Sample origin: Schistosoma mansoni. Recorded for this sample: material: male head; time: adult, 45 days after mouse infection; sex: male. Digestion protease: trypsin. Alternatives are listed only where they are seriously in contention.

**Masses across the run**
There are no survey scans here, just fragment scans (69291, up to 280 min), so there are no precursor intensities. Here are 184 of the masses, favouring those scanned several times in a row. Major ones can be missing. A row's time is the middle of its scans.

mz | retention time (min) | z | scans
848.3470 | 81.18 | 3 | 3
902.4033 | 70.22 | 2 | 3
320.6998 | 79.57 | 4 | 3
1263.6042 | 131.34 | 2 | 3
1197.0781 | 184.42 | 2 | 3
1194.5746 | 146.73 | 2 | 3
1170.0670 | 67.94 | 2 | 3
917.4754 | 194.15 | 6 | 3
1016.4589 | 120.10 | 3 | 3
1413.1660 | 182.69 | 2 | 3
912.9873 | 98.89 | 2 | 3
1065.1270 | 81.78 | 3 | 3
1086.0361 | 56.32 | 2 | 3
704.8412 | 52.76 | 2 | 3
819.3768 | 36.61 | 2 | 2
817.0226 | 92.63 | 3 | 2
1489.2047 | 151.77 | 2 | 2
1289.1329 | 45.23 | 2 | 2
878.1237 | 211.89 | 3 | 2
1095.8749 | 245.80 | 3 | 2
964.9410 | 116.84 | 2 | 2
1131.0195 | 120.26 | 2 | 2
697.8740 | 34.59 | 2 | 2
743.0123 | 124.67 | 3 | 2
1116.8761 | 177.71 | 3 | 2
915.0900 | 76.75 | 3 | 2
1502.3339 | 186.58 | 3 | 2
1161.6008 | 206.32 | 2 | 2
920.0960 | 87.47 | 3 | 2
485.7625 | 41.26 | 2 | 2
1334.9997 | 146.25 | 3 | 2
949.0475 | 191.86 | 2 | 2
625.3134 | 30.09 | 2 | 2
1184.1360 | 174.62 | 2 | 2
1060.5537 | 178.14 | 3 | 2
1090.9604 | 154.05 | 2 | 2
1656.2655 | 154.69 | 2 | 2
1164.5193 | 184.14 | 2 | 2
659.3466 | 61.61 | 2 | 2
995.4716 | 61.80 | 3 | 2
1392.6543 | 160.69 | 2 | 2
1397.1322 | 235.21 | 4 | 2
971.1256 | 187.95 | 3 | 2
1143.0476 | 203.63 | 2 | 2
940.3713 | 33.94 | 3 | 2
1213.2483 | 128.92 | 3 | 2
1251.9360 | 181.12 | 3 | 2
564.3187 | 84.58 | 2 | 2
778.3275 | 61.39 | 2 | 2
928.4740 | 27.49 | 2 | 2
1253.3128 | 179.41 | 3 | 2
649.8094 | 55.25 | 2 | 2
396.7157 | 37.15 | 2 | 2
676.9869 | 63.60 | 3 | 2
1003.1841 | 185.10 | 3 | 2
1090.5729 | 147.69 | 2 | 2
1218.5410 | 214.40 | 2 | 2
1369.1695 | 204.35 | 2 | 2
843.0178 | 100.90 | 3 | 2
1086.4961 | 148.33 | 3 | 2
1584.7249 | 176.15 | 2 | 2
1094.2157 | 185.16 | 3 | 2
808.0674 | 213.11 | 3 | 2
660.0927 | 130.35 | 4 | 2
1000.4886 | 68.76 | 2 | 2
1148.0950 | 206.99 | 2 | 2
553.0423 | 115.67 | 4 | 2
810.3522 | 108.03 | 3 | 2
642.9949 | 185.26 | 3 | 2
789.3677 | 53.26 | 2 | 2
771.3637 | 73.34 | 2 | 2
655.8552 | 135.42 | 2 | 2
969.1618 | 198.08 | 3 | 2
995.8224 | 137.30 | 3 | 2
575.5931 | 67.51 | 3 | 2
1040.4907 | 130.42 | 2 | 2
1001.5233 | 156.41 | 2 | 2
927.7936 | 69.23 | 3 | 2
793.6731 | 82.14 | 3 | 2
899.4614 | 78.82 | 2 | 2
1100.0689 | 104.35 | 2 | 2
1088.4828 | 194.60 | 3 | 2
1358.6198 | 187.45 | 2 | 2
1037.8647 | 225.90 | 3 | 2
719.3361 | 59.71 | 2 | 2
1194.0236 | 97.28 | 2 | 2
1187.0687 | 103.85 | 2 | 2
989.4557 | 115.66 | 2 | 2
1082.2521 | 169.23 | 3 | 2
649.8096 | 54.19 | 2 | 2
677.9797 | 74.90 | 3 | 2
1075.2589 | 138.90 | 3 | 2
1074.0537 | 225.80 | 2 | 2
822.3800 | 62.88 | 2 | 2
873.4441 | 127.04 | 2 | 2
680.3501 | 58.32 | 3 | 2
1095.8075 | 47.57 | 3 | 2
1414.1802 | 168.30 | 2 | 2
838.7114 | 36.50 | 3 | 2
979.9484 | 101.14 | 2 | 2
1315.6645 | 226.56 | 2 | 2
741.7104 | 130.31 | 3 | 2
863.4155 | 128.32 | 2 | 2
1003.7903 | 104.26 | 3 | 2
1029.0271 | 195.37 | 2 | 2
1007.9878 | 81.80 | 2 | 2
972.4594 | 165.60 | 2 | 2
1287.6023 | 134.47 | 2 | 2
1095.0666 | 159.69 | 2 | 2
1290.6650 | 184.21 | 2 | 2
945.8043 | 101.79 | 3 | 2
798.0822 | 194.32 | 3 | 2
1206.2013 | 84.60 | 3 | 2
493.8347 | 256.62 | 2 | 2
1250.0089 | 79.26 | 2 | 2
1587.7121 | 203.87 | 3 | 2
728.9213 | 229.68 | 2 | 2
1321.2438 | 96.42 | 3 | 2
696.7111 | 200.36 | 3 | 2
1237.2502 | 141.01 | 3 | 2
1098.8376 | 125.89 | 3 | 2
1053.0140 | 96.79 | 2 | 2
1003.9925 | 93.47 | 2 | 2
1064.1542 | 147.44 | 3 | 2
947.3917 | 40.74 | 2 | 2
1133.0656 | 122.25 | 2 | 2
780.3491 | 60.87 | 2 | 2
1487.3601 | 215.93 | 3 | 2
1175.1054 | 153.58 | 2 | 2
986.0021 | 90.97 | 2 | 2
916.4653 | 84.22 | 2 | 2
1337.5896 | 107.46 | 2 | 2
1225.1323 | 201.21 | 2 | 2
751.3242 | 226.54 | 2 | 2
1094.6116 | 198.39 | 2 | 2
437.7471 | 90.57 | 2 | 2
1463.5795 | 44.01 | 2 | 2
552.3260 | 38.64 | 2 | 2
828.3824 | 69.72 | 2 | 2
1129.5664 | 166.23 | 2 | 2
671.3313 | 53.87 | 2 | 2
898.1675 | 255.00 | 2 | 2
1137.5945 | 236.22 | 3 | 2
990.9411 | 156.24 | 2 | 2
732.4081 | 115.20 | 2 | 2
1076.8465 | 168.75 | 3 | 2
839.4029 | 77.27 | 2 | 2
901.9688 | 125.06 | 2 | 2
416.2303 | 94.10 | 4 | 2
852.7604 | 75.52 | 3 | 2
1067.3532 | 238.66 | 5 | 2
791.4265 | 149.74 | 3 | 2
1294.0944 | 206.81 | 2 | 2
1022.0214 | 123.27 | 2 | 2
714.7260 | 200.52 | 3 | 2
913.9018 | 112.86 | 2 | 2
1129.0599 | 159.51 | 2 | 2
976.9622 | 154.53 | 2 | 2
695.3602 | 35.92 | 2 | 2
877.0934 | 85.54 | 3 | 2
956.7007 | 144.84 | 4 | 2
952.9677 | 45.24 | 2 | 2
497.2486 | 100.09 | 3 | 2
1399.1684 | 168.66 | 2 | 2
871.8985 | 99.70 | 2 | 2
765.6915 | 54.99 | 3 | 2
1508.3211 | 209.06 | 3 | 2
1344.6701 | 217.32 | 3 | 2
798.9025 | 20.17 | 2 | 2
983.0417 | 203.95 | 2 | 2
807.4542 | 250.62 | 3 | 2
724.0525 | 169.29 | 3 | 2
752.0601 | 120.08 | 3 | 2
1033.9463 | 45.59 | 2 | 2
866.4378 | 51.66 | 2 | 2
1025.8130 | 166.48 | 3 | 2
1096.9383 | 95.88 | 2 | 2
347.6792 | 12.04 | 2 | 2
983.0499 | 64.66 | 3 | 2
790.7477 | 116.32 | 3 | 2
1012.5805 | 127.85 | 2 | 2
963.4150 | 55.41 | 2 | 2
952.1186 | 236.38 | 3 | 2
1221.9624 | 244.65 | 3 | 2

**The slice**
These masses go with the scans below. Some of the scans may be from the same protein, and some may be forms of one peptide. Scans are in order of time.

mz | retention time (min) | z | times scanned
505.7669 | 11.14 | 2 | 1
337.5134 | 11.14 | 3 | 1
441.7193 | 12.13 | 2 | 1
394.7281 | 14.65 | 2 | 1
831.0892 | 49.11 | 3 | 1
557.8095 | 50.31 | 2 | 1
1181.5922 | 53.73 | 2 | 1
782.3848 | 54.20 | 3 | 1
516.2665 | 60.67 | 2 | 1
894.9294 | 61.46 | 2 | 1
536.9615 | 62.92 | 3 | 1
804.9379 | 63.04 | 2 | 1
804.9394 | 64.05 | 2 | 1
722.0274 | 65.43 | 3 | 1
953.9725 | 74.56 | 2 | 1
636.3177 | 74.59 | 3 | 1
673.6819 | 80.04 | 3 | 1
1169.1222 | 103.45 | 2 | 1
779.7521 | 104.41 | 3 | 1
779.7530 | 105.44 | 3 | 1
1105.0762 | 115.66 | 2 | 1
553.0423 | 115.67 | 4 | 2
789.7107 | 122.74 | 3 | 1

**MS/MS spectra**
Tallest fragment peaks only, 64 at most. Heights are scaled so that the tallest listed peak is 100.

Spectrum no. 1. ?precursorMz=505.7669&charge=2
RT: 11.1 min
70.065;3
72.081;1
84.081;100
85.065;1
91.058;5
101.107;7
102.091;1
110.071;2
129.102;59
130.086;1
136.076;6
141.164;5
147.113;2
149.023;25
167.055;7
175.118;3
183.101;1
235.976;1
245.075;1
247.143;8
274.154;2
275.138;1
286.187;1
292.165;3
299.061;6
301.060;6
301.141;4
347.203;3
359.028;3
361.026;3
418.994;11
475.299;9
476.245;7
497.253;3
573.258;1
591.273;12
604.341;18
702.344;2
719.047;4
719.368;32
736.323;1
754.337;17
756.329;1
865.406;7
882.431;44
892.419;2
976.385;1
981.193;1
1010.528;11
Marked peaks: y1 +K at 147.11, y4 +ATR at 475.30, y5 +E at 604.34, y6 +D at 719.37, y7 +Y at 882.43, b2 +KY at 292.17, y1-H2O at 129.10, y1-NH3 at 130.09, y2-NH3 at 286.19, y6-NH3 at 702.34, y7-NH3 at 865.41, b2-H2O at 274.15, b2-NH3 at 275.14, a1 at 101.11, parent-NH3++ at 497.25, parent at 1010.53, Imm-K-NH3 at 84.08, Imm-Y at 136.08
Peptide: KYDEATRK - 99%
Protein: a variant or close relative of Tropomyosin-2 (P42638)

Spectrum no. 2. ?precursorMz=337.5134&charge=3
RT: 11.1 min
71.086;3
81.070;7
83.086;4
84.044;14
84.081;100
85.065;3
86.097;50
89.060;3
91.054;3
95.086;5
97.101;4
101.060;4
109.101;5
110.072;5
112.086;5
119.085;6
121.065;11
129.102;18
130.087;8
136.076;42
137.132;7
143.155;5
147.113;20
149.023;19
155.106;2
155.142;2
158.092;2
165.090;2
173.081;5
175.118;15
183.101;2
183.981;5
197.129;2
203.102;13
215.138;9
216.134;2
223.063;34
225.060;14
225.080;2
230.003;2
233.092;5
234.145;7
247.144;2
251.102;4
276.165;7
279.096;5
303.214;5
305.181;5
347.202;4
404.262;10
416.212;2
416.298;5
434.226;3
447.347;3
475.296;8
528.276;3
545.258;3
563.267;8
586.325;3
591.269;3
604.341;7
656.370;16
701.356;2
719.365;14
The same neutral mass as scan 1, at another charge and at about the same time. Shared peaks include that scan's y1, y4, y5 and y6.
Marked peaks: y1 +K at 147.11, y2 +R at 303.21, y3 +T at 404.26, y4 +A at 475.30, y5 +E at 604.34, y6 +D at 719.37, y1-H2O at 129.10, y1-NH3 at 130.09, y5-H2O at 586.33, y6-H2O at 701.36, Imm-E-H2O at 84.04, Imm-K-NH3 at 84.08, Imm-R-NH3 at 112.09, Imm-Y at 136.08
Peptide: KYDEATRK - 99%
Protein: a variant or close relative of Tropomyosin-2 (P42638)

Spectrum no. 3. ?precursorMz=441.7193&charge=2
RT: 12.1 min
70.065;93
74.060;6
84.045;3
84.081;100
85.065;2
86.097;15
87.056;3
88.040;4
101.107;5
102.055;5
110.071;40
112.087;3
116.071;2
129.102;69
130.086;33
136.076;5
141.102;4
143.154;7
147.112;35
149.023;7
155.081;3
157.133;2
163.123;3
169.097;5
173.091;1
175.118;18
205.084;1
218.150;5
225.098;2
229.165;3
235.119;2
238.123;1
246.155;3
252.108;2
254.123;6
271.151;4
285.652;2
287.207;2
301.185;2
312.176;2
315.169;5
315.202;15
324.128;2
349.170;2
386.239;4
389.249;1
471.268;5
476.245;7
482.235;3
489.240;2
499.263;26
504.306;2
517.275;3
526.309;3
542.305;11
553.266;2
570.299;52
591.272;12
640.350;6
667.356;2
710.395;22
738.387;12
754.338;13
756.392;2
Against scan 2, the neutral mass is about 128.09 Da lighter. Shifted by that mass: that scan's y2 to 175.12 (y1 here), y5 to 476.25 (y4 here), y6 to 591.27 (y5 here).
Marked peaks: y1 +R at 175.12, y4 +EAT at 476.25, y5 +D at 591.27, y6 +Y at 754.34, a1 at 101.11, Imm-T at 74.06, Imm-E-H2O at 84.05, Imm-K-NH3 at 84.08, Imm-D at 88.04, Imm-E at 102.06, Imm-R-NH3 at 112.09, Imm-Y at 136.08
Peptide: KYDEATR - 90%
Protein: a variant or close relative of Tropomyosin-2 (P42638)

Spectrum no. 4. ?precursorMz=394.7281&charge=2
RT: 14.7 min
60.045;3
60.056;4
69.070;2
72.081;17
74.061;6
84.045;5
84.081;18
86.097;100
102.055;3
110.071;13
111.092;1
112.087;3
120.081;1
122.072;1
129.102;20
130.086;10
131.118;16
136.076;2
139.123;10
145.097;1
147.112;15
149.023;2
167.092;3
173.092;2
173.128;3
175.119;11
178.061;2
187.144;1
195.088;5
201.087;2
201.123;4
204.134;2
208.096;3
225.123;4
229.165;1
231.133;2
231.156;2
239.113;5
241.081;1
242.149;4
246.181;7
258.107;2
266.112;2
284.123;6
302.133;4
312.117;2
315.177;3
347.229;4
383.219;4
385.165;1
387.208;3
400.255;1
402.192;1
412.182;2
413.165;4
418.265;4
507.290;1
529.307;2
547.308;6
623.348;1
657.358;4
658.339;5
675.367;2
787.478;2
Marked peaks: y1 +K at 147.11, y2 +V at 246.18, y3 +T at 347.23, y4 +A at 418.27, y5 +E at 547.31, y6 +Q at 675.37, b2 +LQ at 242.15, y1-H2O at 129.10, y1-NH3 at 130.09, y4-H2O at 400.26, y4-NH3++ at 201.12, y6-H2O at 657.36, y6-NH3 at 658.34, b2-NH3 at 225.12, int AT-CO at 145.10, int AT at 173.09, int EA at 201.09, int QE at 258.11, int EAT-H2O at 284.12, int EAT at 302.13, Imm-V at 72.08, Imm-T at 74.06, Imm-E-H2O at 84.05, Imm-K-NH3 at 84.08, Imm-L/I at 86.10, Imm-E at 102.06
Peptide: LQEATVK - 99%
Protein: Tropomyosin-2 (P42638)

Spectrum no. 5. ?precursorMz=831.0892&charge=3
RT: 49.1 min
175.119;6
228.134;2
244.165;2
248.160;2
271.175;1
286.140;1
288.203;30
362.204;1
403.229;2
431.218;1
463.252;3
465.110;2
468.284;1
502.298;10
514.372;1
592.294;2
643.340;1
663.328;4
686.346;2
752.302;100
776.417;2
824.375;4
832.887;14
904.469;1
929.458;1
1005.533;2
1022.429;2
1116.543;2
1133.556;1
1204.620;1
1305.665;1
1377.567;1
Marked peaks: y2 +TK at 248.16, y3 +N at 362.20, y4 +T at 463.25, y5 +E at 592.29, y6 +A at 663.33, y7 +L at 776.42, y8 +Q at 904.47, y9 +T at 1005.53, y11 +AQ at 1204.62, y12 +T at 1305.67, b8 at 929.46, y10-NH3 at 1116.54
Peptide: KIQQ(+0.98)VDTDKETAQTQLAETNTK - 40% or KIQ(+0.98)QVDTDKETAQTQLAETNTK - 40% or anything else - 20%
These differ only in where the modification sits.
Protein: Tropomyosin-2 (P42638), if the peptide is right

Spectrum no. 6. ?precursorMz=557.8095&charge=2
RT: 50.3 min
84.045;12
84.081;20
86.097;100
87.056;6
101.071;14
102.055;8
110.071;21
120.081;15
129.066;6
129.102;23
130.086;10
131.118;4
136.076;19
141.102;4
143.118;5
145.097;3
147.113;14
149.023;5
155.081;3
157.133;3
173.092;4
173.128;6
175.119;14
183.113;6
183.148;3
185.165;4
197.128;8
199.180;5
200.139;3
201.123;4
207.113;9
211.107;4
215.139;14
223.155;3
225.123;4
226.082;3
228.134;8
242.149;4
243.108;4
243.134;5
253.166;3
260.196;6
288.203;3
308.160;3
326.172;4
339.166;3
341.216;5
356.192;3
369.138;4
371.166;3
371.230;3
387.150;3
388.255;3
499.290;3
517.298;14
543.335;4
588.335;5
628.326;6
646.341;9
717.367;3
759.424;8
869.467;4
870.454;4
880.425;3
Marked peaks: y1 +K at 147.11, y2 +L at 260.20, y3 +Q at 388.26, y4 +E at 517.30, y5 +E at 646.34, y6 +L at 759.42, b2 +IN at 228.13, b3 +Q at 356.19, y1-H2O at 129.10, y1-NH3 at 130.09, y3-NH3 at 371.23, y4-H2O at 499.29, y5-H2O at 628.33, y7-H2O at 869.47, y7-NH3 at 870.45, b2-NH3 at 211.11, b3-NH3 at 339.17, a2 at 200.14, int EEQ-H2O at 369.14, int EEQ at 387.15, Imm-E-H2O at 84.05, Imm-K-NH3 at 84.08, Imm-L/I at 86.10, Imm-N at 87.06, Imm-Q at 101.07, Imm-E at 102.06
Peptide: INQLEEQLK - 99%
Protein: Tropomyosin-2 (P42638)

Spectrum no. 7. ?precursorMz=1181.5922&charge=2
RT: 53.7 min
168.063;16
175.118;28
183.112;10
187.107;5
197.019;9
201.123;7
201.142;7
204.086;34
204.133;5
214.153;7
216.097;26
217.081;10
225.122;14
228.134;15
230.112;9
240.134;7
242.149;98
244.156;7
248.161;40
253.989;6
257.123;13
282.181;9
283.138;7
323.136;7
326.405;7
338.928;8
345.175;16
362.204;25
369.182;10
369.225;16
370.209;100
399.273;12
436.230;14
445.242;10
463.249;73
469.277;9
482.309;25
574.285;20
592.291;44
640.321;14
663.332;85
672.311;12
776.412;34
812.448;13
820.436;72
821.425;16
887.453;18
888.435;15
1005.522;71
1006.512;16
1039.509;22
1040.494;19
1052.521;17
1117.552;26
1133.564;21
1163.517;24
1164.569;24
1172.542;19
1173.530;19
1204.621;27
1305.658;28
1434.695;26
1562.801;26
Marked peaks: y2 +TK at 248.16, y3 +N at 362.20, y4 +T at 463.25, y5 +E at 592.29, y6 +A at 663.33, y7 +L at 776.41, y9 +TQ at 1005.52, y10 +Q at 1133.56, y11 +A at 1204.62, y12 +T at 1305.66, y13 +E at 1434.70, y14 +K at 1562.80, b2 +IQ at 242.15, b3 +Q at 370.21, b4 +V at 469.28, y3-NH3 at 345.18, y4-H2O at 445.24, y5-H2O at 574.29, y8-NH3 at 887.45, y19-NH3++ at 1052.52, b2-NH3 at 225.12, b9-H2O at 1039.51, b9-NH3 at 1040.49, a2 at 214.15, int TN at 216.10, int DT at 217.08, int QV at 228.13, int QT at 230.11, int QQ at 257.12
Peptide: IQQVDTDKETAQTQLAETNTK - 99%
Protein: Tropomyosin-2 (P42638)

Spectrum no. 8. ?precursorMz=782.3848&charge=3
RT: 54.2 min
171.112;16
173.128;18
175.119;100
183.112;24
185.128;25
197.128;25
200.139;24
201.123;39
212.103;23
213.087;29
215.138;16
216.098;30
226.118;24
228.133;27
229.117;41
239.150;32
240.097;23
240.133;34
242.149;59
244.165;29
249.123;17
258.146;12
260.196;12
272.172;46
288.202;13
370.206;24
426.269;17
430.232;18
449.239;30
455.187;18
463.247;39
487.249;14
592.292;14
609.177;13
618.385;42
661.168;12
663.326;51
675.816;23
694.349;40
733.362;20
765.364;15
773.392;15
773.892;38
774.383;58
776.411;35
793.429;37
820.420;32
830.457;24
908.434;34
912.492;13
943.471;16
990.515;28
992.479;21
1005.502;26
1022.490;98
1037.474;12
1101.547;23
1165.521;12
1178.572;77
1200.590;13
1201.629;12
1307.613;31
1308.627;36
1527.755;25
Marked peaks: y4 at 463.25, y5 +E at 592.29, y6 +A at 663.33, y7 +L at 776.41, y9 +TQ at 1005.50, y14++ at 773.39, b2 +IQ at 242.15, b3 +Q at 370.21, b18++ at 992.48, y14-H2O at 1527.76
Peptide: IQQVDTDKETAQ(-17.03)TQLAETNTK - 30% or anything else - 70%
Protein: Tropomyosin-2 (P42638), if the peptide is right

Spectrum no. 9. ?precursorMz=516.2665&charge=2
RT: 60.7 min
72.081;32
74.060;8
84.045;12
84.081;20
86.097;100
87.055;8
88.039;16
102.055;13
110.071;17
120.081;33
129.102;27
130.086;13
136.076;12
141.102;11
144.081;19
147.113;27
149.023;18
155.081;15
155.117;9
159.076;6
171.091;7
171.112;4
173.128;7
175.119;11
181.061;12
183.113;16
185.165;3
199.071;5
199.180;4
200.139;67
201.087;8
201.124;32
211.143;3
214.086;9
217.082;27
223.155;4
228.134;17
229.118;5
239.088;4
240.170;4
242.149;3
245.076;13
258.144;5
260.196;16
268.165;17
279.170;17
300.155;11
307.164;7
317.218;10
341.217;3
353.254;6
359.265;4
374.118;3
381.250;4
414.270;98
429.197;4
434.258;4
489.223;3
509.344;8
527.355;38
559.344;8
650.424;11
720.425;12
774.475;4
Marked peaks: y1 +K at 147.11, y2 +L at 260.20, y3 +V at 359.27, y5 +AE at 559.34, b2 +DE at 245.08, b3 +E at 374.12, y1-H2O at 129.10, y1-NH3 at 130.09, a1 at 88.04, a2 at 217.08, int EVA at 300.16, int EEVA at 429.20, Imm-V at 72.08, Imm-E-H2O at 84.05, Imm-K-NH3 at 84.08, Imm-L/I at 86.10, Imm-E at 102.06
Peptide: DEEVAEVLK - 99%
Protein: Tropomyosin-2 (P42638)

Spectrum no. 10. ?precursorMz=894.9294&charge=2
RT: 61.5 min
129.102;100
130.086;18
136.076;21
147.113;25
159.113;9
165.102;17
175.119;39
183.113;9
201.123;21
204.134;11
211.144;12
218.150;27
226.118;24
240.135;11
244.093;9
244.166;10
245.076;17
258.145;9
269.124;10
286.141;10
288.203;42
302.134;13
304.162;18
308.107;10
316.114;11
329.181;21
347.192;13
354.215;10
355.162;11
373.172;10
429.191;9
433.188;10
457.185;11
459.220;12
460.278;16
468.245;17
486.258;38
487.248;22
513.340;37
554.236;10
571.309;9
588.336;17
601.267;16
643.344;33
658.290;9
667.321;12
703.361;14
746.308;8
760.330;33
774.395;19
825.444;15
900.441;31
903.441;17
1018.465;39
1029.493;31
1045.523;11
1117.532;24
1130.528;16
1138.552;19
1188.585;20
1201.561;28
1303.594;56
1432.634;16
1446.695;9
Marked peaks: y1 +K at 147.11, y2 +A at 218.15, y3 +E at 347.19, y4 +L at 460.28, y5 +Q at 588.34, y6 +D at 703.36, y7 +A at 774.40, y8 +E at 903.44, y9 +D at 1018.47, y10 +V at 1117.53, y11 +A at 1188.59, y12 +N(+0.98) at 1303.59, y13 +E at 1432.63, b4 at 486.26, b11++ at 601.27, y1-H2O at 129.10, y1-NH3 at 130.09, y3-H2O at 329.18, y5-NH3 at 571.31, b4-H2O at 468.25, a2 at 201.12, int N(+0.98)AV at 286.14, int EN(+0.98)A at 316.11, int DKE-H2O at 355.16, int DKE at 373.17
Peptide: LDKEN(+0.98)AVDEADQLEAK - 99%
Protein: Tropomyosin-2 (P42638)

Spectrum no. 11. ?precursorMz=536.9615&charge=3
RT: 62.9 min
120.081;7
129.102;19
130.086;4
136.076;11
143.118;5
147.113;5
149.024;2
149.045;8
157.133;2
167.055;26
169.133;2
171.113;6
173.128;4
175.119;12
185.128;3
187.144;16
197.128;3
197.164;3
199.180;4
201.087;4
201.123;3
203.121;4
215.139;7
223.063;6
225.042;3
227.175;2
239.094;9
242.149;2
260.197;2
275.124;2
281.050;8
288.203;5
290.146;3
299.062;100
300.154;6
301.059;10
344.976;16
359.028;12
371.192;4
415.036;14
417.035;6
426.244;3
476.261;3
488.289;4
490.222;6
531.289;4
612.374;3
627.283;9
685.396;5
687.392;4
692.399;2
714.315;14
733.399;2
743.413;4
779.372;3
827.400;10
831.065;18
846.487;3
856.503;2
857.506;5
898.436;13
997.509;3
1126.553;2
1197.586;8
Marked peaks: y1 +R at 175.12, y2 +D at 290.15, y4 +AE at 490.22, y5 +H at 627.28, y6 +S at 714.32, y7 +L at 827.40, y8 +A at 898.44, y9 +V at 997.51, y10 +E at 1126.55, y11 +A at 1197.59, b6 at 612.37, parent-NH3+++ at 531.29
Peptide: KLAVAEVALSHAEDR - 99%
Protein: a variant or close relative of Tropomyosin-2 (P42638)

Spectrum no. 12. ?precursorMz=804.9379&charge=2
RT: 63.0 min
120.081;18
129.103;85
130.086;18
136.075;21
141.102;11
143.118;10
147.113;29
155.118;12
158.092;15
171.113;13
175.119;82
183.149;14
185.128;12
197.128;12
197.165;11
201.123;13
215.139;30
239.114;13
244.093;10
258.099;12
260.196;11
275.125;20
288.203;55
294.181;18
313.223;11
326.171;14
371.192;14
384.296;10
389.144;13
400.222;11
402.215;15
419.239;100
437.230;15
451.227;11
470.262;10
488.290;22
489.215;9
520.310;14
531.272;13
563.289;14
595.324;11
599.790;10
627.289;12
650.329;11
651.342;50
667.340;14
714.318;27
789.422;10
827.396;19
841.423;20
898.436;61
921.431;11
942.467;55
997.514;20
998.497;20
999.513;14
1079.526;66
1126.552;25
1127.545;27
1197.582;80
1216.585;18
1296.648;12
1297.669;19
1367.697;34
The same neutral mass as scan 11, at another charge and at about the same time. The peaks in common include that scan's y1, y5, y6, y7, y8, y9, y10 and y11.
Marked peaks: y1 +R at 175.12, y5 at 627.29, y6 +S at 714.32, y7 +L at 827.40, y8 +A at 898.44, y9 +V at 997.51, y10 +E at 1126.55, y11 +A at 1197.58, y12 +V at 1296.65, y13 +A at 1367.70, b3 +KLA at 313.22, y1-NH3 at 158.09, int AVAE at 371.19
Peptide: KLAVAEVALSHAEDR - 99%
Protein: a variant or close relative of Tropomyosin-2 (P42638)

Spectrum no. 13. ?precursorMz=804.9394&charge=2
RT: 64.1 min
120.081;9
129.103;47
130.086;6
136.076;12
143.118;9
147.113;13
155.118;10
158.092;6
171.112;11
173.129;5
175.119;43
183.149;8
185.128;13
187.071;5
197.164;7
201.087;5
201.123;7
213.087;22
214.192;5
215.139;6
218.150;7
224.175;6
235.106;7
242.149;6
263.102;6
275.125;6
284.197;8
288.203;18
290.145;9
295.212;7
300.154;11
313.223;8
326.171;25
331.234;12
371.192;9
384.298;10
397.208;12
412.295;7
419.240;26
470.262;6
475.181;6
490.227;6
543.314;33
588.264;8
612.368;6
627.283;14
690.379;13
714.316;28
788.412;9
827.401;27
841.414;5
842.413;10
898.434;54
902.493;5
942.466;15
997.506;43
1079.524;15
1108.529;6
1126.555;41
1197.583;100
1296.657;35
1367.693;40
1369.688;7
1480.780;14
The same neutral mass as scan 11, at another charge. Shared peaks include that scan's y4, y5, y6, y7, y8, y9, y10 and y11.
Marked peaks: y1 +R at 175.12, y2 +D at 290.15, y4 +AE at 490.23, y5 +H at 627.28, y6 +S at 714.32, y7 +L at 827.40, y8 +A at 898.43, y9 +V at 997.51, y10 +E at 1126.56, y11 +A at 1197.58, y12 +V at 1296.66, y13 +A at 1367.69, y14 +L at 1480.78, b3 +KLA at 313.22, b4 +V at 412.30, b6 +AE at 612.37, y1-NH3 at 158.09, y10-H2O at 1108.53, b2-H2O at 224.18, b3-H2O at 295.21, a2 at 214.19, a4 at 384.30, int AV-CO at 143.12, int AV at 171.11, int LS-CO at 173.13, int LA at 185.13, int AE at 201.09, int LS at 201.12, int AVA at 242.15, int LAV at 284.20, int VAE at 300.15, int AVAE at 371.19
Peptide: KLAVAEVALSHAEDR - 99%
Protein: a variant or close relative of Tropomyosin-2 (P42638)

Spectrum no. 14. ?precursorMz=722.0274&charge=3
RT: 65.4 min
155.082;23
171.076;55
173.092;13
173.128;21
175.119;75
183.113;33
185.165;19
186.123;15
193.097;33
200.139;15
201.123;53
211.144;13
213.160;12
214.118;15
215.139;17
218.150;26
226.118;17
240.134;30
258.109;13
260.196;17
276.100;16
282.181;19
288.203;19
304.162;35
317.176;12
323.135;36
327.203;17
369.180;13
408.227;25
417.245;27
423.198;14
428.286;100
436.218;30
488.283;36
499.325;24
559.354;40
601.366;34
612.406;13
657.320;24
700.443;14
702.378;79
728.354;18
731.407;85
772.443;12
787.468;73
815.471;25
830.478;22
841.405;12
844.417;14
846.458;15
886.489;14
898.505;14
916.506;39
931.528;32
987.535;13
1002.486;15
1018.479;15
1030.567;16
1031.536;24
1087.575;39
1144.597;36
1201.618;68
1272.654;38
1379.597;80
Marked peaks: y2 +LK at 260.20, y5 +AEV at 559.35, y7 +EV at 787.47, y8 +E at 916.51, y9 +D at 1031.54, y8-H2O at 898.51, b2-H2O at 240.13, b3-H2O at 369.18
Peptide: EKELEM(+15.99)QTKDEEVAEVLK - 90%
Protein: Tropomyosin-2 (P42638)

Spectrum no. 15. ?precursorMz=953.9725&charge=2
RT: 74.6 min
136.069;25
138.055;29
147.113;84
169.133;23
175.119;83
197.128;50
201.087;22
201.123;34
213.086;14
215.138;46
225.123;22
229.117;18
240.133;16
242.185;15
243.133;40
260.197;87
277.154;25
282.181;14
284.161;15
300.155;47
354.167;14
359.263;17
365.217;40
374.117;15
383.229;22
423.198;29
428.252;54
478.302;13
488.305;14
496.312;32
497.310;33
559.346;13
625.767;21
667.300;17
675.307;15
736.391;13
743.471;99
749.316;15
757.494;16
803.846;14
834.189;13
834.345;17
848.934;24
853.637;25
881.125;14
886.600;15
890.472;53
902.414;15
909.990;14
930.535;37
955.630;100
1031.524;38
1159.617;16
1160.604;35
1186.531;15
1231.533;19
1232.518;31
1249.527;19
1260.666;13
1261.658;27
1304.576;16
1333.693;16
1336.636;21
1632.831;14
Compared with scan 14, the neutral mass is about 257.13 Da lighter. The peaks in common include that scan's y2, y5 and y9.
Marked peaks: y1 +K at 147.11, y2 +L at 260.20, y3 +V at 359.26, y4 +E at 488.31, y5 +A at 559.35, y9 at 1031.52, y10 +K at 1159.62, y11 +T at 1260.67, b2 +EL at 243.13, b10 at 1249.53, y2-H2O at 242.19, b2-H2O at 225.12, b3-H2O at 354.17, a2 at 215.14, int EVA at 300.16, int DEE at 374.12
Peptide: ELEM(+15.99)QTKDEEVAEVLK - 99%
Protein: Tropomyosin-2 (P42638)

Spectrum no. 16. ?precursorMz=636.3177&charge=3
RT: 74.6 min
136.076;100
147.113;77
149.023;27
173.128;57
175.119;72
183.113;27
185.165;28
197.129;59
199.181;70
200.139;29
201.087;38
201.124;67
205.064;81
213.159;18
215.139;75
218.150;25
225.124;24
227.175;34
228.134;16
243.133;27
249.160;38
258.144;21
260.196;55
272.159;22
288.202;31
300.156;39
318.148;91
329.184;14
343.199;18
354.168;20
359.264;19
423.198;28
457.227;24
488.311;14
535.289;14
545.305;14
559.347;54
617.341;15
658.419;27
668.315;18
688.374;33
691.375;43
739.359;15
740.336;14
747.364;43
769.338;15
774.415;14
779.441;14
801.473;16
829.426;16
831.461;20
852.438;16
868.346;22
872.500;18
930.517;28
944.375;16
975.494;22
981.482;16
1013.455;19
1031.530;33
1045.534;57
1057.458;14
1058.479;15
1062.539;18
Same neutral mass as scan 15, in a different charge state and at about the same time. Recurring here: scan 15's b2, y1, y2, y3, y4, y5 and y9.
Marked peaks: y1 +K at 147.11, y2 +L at 260.20, y3 +V at 359.26, y4 +E at 488.31, y5 +A at 559.35, y6 +V at 658.42, y9 +DEE at 1031.53, b2 +EL at 243.13, b2-H2O at 225.12, b3-H2O at 354.17, a2 at 215.14, int EVA at 300.16
Peptide: ELEM(+15.99)QTKDEEVAEVLK - 99%
Protein: Tropomyosin-2 (P42638)

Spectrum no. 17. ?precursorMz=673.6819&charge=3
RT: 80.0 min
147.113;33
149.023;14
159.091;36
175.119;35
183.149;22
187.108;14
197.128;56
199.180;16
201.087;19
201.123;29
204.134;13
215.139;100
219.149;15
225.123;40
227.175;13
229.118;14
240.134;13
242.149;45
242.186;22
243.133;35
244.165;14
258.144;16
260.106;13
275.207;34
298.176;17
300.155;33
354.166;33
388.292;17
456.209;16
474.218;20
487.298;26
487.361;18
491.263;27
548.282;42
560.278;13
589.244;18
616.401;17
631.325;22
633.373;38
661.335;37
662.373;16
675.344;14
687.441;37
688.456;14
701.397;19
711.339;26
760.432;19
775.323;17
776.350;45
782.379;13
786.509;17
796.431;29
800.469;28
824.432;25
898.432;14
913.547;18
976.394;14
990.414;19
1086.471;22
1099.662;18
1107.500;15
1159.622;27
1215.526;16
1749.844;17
Marked peaks: y1 +K at 147.11, y2 +K at 275.21, y3 +L at 388.29, y4 +V at 487.36, y5 +E at 616.40, y6 +A at 687.44, y7 +V at 786.51, y10 +DEE at 1159.62, y14++ at 824.43, b2 +EL at 243.13, b2-H2O at 225.12, b3-H2O at 354.17, b9-H2O at 1086.47, b10-H2O at 1215.53, a2 at 215.14, int EVA at 300.16, int TKDE at 474.22
Peptide: ELEMQTKDEEVAEVLKK - 99%
Protein: Tropomyosin-2 (P42638)

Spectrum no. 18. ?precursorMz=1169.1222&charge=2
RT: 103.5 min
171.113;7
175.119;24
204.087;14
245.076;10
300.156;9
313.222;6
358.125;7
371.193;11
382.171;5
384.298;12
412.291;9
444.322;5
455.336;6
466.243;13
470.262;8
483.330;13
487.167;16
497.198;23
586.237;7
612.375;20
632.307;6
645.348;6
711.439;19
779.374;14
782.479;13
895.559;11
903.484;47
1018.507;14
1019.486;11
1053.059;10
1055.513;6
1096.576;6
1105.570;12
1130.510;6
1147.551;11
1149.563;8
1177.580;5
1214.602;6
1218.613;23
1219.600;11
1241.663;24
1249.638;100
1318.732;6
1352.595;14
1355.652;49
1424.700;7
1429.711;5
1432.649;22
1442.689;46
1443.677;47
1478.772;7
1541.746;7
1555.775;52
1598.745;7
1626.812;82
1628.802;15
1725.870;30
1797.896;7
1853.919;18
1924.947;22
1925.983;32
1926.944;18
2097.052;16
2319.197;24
Compared with scan 13, the neutral mass is about 728.37 Da heavier. Recurring here: scan 13's b3, b4 and b6. Shifted by that mass: scan 13's y1 to 903.48 (y8 here), y2 to 1018.51 (y9 here), y4 to 1218.61 (y11 here), y5 to 1355.65 (y12 here), y6 to 1442.69 (y13 here).
Marked peaks: y8 at 903.48, y9 +D at 1018.51, y10 +E at 1147.55, y11 +A at 1218.61, y12 +H at 1355.65, y13 +S at 1442.69, y14 +L at 1555.78, y15 +A at 1626.81, y16 +V at 1725.87, y18 +AE at 1925.98, b3 +KLA at 313.22, b4 +V at 412.29, b5 +A at 483.33, b6 +E at 612.38, b7 +V at 711.44, b8 +A at 782.48, b9 +L at 895.56, y10-NH3 at 1130.51, y13-H2O at 1424.70, y21-NH3++ at 1096.58, a4 at 384.30, a5 at 455.34, int AV at 171.11, int ED at 245.08, int VAE at 300.16, int AVAE at 371.19
Peptide: KLAVAEVALSHAEDRIEAAESK - 99%
Protein: a variant or close relative of Tropomyosin-2 (P42638)

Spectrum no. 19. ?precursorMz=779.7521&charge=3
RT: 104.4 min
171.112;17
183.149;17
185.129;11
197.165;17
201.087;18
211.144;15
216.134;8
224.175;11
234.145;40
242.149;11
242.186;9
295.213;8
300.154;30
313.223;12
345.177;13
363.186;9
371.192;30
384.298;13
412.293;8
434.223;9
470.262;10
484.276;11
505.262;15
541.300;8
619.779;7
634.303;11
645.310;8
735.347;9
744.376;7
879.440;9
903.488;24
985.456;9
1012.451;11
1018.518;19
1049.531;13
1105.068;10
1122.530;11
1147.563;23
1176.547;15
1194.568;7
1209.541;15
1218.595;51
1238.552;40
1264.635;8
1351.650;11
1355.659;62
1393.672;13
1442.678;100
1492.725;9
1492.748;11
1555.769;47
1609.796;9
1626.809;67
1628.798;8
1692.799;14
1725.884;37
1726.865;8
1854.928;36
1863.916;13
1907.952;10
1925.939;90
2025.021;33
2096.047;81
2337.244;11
The same neutral mass as scan 18, in a different charge state. Shared peaks include scan 18's y9, y10, y11, y12, y13, y14, y15 and y16.
Marked peaks: y2 +SK at 234.15, y3 +E at 363.19, y4 +A at 434.22, y5 +A at 505.26, y6 +E at 634.30, y8 +RI at 903.49, y9 +D at 1018.52, y10 +E at 1147.56, y11 +A at 1218.60, y12 +H at 1355.66, y13 +S at 1442.68, y14 +L at 1555.77, y15 +A at 1626.81, y16 +V at 1725.88, y17 +E at 1854.93, y18 +A at 1925.94, y19 +V at 2025.02, y20 +A at 2096.05, y21++ +L at 1105.07, b2 +KL at 242.19, b3 +A at 313.22, b4 +V at 412.29, y2-H2O at 216.13, y3-H2O at 345.18, y15-NH3 at 1609.80, y18-H2O at 1907.95, b2-H2O at 224.18, b3-H2O at 295.21, a4 at 384.30, parent at 2337.24, int AV at 171.11, int LA at 185.13, int AE at 201.09, int AVA at 242.15, int VAE at 300.15, int AVAE at 371.19
Peptide: KLAVAEVALSHAEDRIEAAESK - 99%
Protein: a variant or close relative of Tropomyosin-2 (P42638)

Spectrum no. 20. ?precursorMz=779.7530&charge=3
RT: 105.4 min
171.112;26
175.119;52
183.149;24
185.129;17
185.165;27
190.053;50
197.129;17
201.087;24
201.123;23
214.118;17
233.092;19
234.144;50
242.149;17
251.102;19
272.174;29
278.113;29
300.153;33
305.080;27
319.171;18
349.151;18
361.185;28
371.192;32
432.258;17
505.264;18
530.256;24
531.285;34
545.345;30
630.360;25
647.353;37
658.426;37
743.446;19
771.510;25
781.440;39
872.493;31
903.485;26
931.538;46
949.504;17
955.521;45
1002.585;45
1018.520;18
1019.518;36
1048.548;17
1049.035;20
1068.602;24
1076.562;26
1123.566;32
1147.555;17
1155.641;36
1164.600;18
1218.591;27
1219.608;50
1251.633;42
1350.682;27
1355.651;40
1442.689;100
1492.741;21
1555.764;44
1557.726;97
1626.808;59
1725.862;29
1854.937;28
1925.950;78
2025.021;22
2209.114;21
The same precursor as scan 19. Recurring here: scan 19's y12, y13, y14, y15, y16, y17, y18 and y19.
Marked peaks: y2 +SK at 234.14, y5 +AAE at 505.26, y8 +RIE at 903.49, y9 +D at 1018.52, y10 +E at 1147.56, y11 +A at 1218.59, y12 +H at 1355.65, y13 +S at 1442.69, y14 +L at 1555.76, y15 +A at 1626.81, y16 +V at 1725.86, y17 +E at 1854.94, y18 +A at 1925.95, y19 +V at 2025.02, y20++ +A at 1048.55, y21 +L at 2209.11, int AVA at 242.15, int VAE at 300.15, int AVAE at 371.19
Peptide: KLAVAEVALSHAEDRIEAAESK - 99%
Protein: a variant or close relative of Tropomyosin-2 (P42638)

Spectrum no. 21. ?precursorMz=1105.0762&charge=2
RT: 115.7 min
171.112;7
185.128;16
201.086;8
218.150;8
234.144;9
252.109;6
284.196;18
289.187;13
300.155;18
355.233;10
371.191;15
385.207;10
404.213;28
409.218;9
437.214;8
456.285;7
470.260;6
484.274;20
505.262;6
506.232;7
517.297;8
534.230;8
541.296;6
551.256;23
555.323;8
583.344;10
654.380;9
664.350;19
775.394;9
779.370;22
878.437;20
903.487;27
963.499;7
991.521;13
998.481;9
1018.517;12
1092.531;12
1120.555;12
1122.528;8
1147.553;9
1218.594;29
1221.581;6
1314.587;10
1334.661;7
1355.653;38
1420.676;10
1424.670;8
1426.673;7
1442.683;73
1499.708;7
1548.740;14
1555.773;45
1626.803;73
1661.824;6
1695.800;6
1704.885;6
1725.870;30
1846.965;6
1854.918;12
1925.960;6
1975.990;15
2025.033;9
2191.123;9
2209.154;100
Relative to scan 18, the neutral mass is about 128.09 Da lighter. Recurring here: that scan's y10, y11, y12, y13, y14, y15, y16 and y18. Shifted by that mass: scan 18's b3 to 185.13 (b2 here), b4 to 284.20 (b3 here), b5 to 355.23 (b4 here), b6 to 484.27 (b5 here), b7 to 583.34 (b6 here).
Marked peaks: y2 +SK at 234.14, y5 +AAE at 505.26, y8 +RIE at 903.49, y9 +D at 1018.52, y10 +E at 1147.55, y11 +A at 1218.59, y12 +H at 1355.65, y13 +S at 1442.68, y14 +L at 1555.77, y15 +A at 1626.80, y16 +V at 1725.87, y17 +E at 1854.92, y18 +A at 1925.96, y19 +V at 2025.03, b2 +LA at 185.13, b3 +V at 284.20, b4 +A at 355.23, b5 +E at 484.27, b6 +V at 583.34, b7 +A at 654.38, b16 at 1704.89, b18 +AA at 1846.97, b19 +E at 1975.99, y13-H2O at 1424.67, parent at 2209.15, int AV at 171.11, int AE at 201.09, int VAE at 300.16, int AVAE at 371.19, int IEAA at 385.21, int ALSH at 409.22
Peptide: LAVAEVALSHAEDRIEAAESK - 99%
Protein: a variant or close relative of Tropomyosin-2 (P42638)

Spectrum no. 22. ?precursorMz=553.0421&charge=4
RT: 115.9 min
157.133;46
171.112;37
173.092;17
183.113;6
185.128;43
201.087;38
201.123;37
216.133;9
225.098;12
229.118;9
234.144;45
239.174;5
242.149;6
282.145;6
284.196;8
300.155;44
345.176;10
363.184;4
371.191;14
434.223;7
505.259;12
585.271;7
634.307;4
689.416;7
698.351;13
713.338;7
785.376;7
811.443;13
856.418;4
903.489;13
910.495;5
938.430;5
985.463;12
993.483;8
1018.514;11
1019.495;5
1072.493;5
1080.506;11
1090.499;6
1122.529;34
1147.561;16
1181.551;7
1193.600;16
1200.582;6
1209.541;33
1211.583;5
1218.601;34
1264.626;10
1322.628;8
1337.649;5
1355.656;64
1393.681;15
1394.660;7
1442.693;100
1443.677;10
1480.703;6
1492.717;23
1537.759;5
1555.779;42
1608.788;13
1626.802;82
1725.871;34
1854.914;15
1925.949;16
Same neutral mass as scan 21, at another charge and at about the same time. Shared peaks include scan 21's y11, y12, y13, y14, y15, y16, y17 and y18.
Marked peaks: y2 +SK at 234.14, y3 +E at 363.18, y4 +A at 434.22, y5 +A at 505.26, y6 +E at 634.31, y8 +RI at 903.49, y9 +D at 1018.51, y10 +E at 1147.56, y11 +A at 1218.60, y12 +H at 1355.66, y13 +S at 1442.69, y14 +L at 1555.78, y15 +A at 1626.80, y16 +V at 1725.87, y17 +E at 1854.91, y18 +A at 1925.95, b2 +LA at 185.13, b3 +V at 284.20, y2-H2O at 216.13, y3-H2O at 345.18, y3-H2O++ at 173.09, y11-H2O at 1200.58, y12-H2O at 1337.65, y13-NH3++ at 713.34, y14-H2O at 1537.76, y15-H2O at 1608.79, a2 at 157.13, int AV at 171.11, int LS-H2O at 183.11, int AE at 201.09, int LS at 201.12, int SH at 225.10, int EV at 229.12, int AVA at 242.15, int VAE-H2O at 282.15, int VAE at 300.16, int AVAE at 371.19
Peptide: LAVAEVALSHAEDRIEAAESK - 99%
Protein: a variant or close relative of Tropomyosin-2 (P42638)

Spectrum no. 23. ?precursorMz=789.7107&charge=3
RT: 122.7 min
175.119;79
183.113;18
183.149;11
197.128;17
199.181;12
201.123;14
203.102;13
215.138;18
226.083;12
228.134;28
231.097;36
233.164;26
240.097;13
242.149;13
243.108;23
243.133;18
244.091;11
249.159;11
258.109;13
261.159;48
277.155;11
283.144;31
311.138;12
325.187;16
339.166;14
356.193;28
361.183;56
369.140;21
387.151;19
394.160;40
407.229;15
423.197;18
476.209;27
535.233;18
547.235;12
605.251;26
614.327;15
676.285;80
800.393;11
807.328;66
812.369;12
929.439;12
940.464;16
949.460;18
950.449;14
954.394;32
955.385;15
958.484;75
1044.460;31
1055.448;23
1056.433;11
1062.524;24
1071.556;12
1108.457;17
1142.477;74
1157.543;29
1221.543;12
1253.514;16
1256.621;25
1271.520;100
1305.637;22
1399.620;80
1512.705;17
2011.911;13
Compared with scan 6, this peptide measures about 1252.51 Da heavier. Shared peaks include scan 6's b2 and b3. Moved by the same mass: scan 6's y1 to 1399.62 (y12 here), y2 to 1512.71 (y13 here), y6 to 2011.91 (y17 here).
Marked peaks: y1 +R at 175.12, y3 +AD at 361.18, y4 +D at 476.21, y5 +E at 605.25, y6 +A at 676.29, y7 +M at 807.33, y8 +F at 954.39, y9 +T at 1055.45, y10 +S at 1142.48, y11 +E at 1271.52, y12 +K at 1399.62, y13 +L at 1512.71, y17 at 2011.91, b2 +IN at 228.13, b3 +Q at 356.19, y11-H2O at 1253.51, y14-NH3++ at 812.37, b3-NH3 at 339.17, int LE-CO at 215.14, int EQ-H2O at 240.10, int QL at 242.15, int NQ at 243.11, int LE at 243.13, int EQ at 258.11, int EEQ-H2O at 369.14, int EEQ at 387.15
Peptide: INQLEEQLKESTFMAEDADR - 99%
Protein: Tropomyosin-2 (P42638)

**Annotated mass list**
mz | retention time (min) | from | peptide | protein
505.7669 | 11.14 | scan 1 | KYDEATRK | a variant or close relative of Tropomyosin-2 (P42638)
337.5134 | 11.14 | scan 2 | KYDEATRK | a variant or close relative of Tropomyosin-2 (P42638)
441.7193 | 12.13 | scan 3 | KYDEATR | a variant or close relative of Tropomyosin-2 (P42638)
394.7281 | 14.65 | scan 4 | LQEATVK | Tropomyosin-2 (P42638)
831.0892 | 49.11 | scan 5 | KIQQ(+0.98)VDTDKETAQTQLAETNTK (only a guess) | Tropomyosin-2 (P42638), if the peptide is right
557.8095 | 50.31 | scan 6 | INQLEEQLK | Tropomyosin-2 (P42638)
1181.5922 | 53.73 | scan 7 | IQQVDTDKETAQTQLAETNTK | Tropomyosin-2 (P42638)
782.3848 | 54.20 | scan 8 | IQQVDTDKETAQ(-17.03)TQLAETNTK (only a guess) | Tropomyosin-2 (P42638), if the peptide is right
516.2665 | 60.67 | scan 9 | DEEVAEVLK | Tropomyosin-2 (P42638)
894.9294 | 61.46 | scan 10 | LDKEN(+0.98)AVDEADQLEAK | Tropomyosin-2 (P42638)
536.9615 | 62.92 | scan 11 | KLAVAEVALSHAEDR | a variant or close relative of Tropomyosin-2 (P42638)
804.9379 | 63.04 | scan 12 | KLAVAEVALSHAEDR | a variant or close relative of Tropomyosin-2 (P42638)
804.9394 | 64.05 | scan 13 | KLAVAEVALSHAEDR | a variant or close relative of Tropomyosin-2 (P42638)
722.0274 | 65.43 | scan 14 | EKELEM(+15.99)QTKDEEVAEVLK | Tropomyosin-2 (P42638)
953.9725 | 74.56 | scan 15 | ELEM(+15.99)QTKDEEVAEVLK | Tropomyosin-2 (P42638)
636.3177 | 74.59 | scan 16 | ELEM(+15.99)QTKDEEVAEVLK | Tropomyosin-2 (P42638)
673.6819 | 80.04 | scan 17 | ELEMQTKDEEVAEVLKK | Tropomyosin-2 (P42638)
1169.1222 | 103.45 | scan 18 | KLAVAEVALSHAEDRIEAAESK | a variant or close relative of Tropomyosin-2 (P42638)
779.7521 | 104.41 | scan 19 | KLAVAEVALSHAEDRIEAAESK | a variant or close relative of Tropomyosin-2 (P42638)
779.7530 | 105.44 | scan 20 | KLAVAEVALSHAEDRIEAAESK | a variant or close relative of Tropomyosin-2 (P42638)
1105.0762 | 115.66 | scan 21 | LAVAEVALSHAEDRIEAAESK | a variant or close relative of Tropomyosin-2 (P42638)
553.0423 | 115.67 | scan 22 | LAVAEVALSHAEDRIEAAESK | a variant or close relative of Tropomyosin-2 (P42638)
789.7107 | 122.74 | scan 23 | INQLEEQLKESTFMAEDADR | Tropomyosin-2 (P42638)

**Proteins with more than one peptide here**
- Scans 1, 2, 3, 4, 6, 7, 9, 10, 11, 12, 13, 14, 15, 16, 17, 18, 19, 20, 21, 22 and 23: 14 peptides of Tropomyosin-2 (P42638) or of its close relatives. Scans 5 and 8 may belong here too.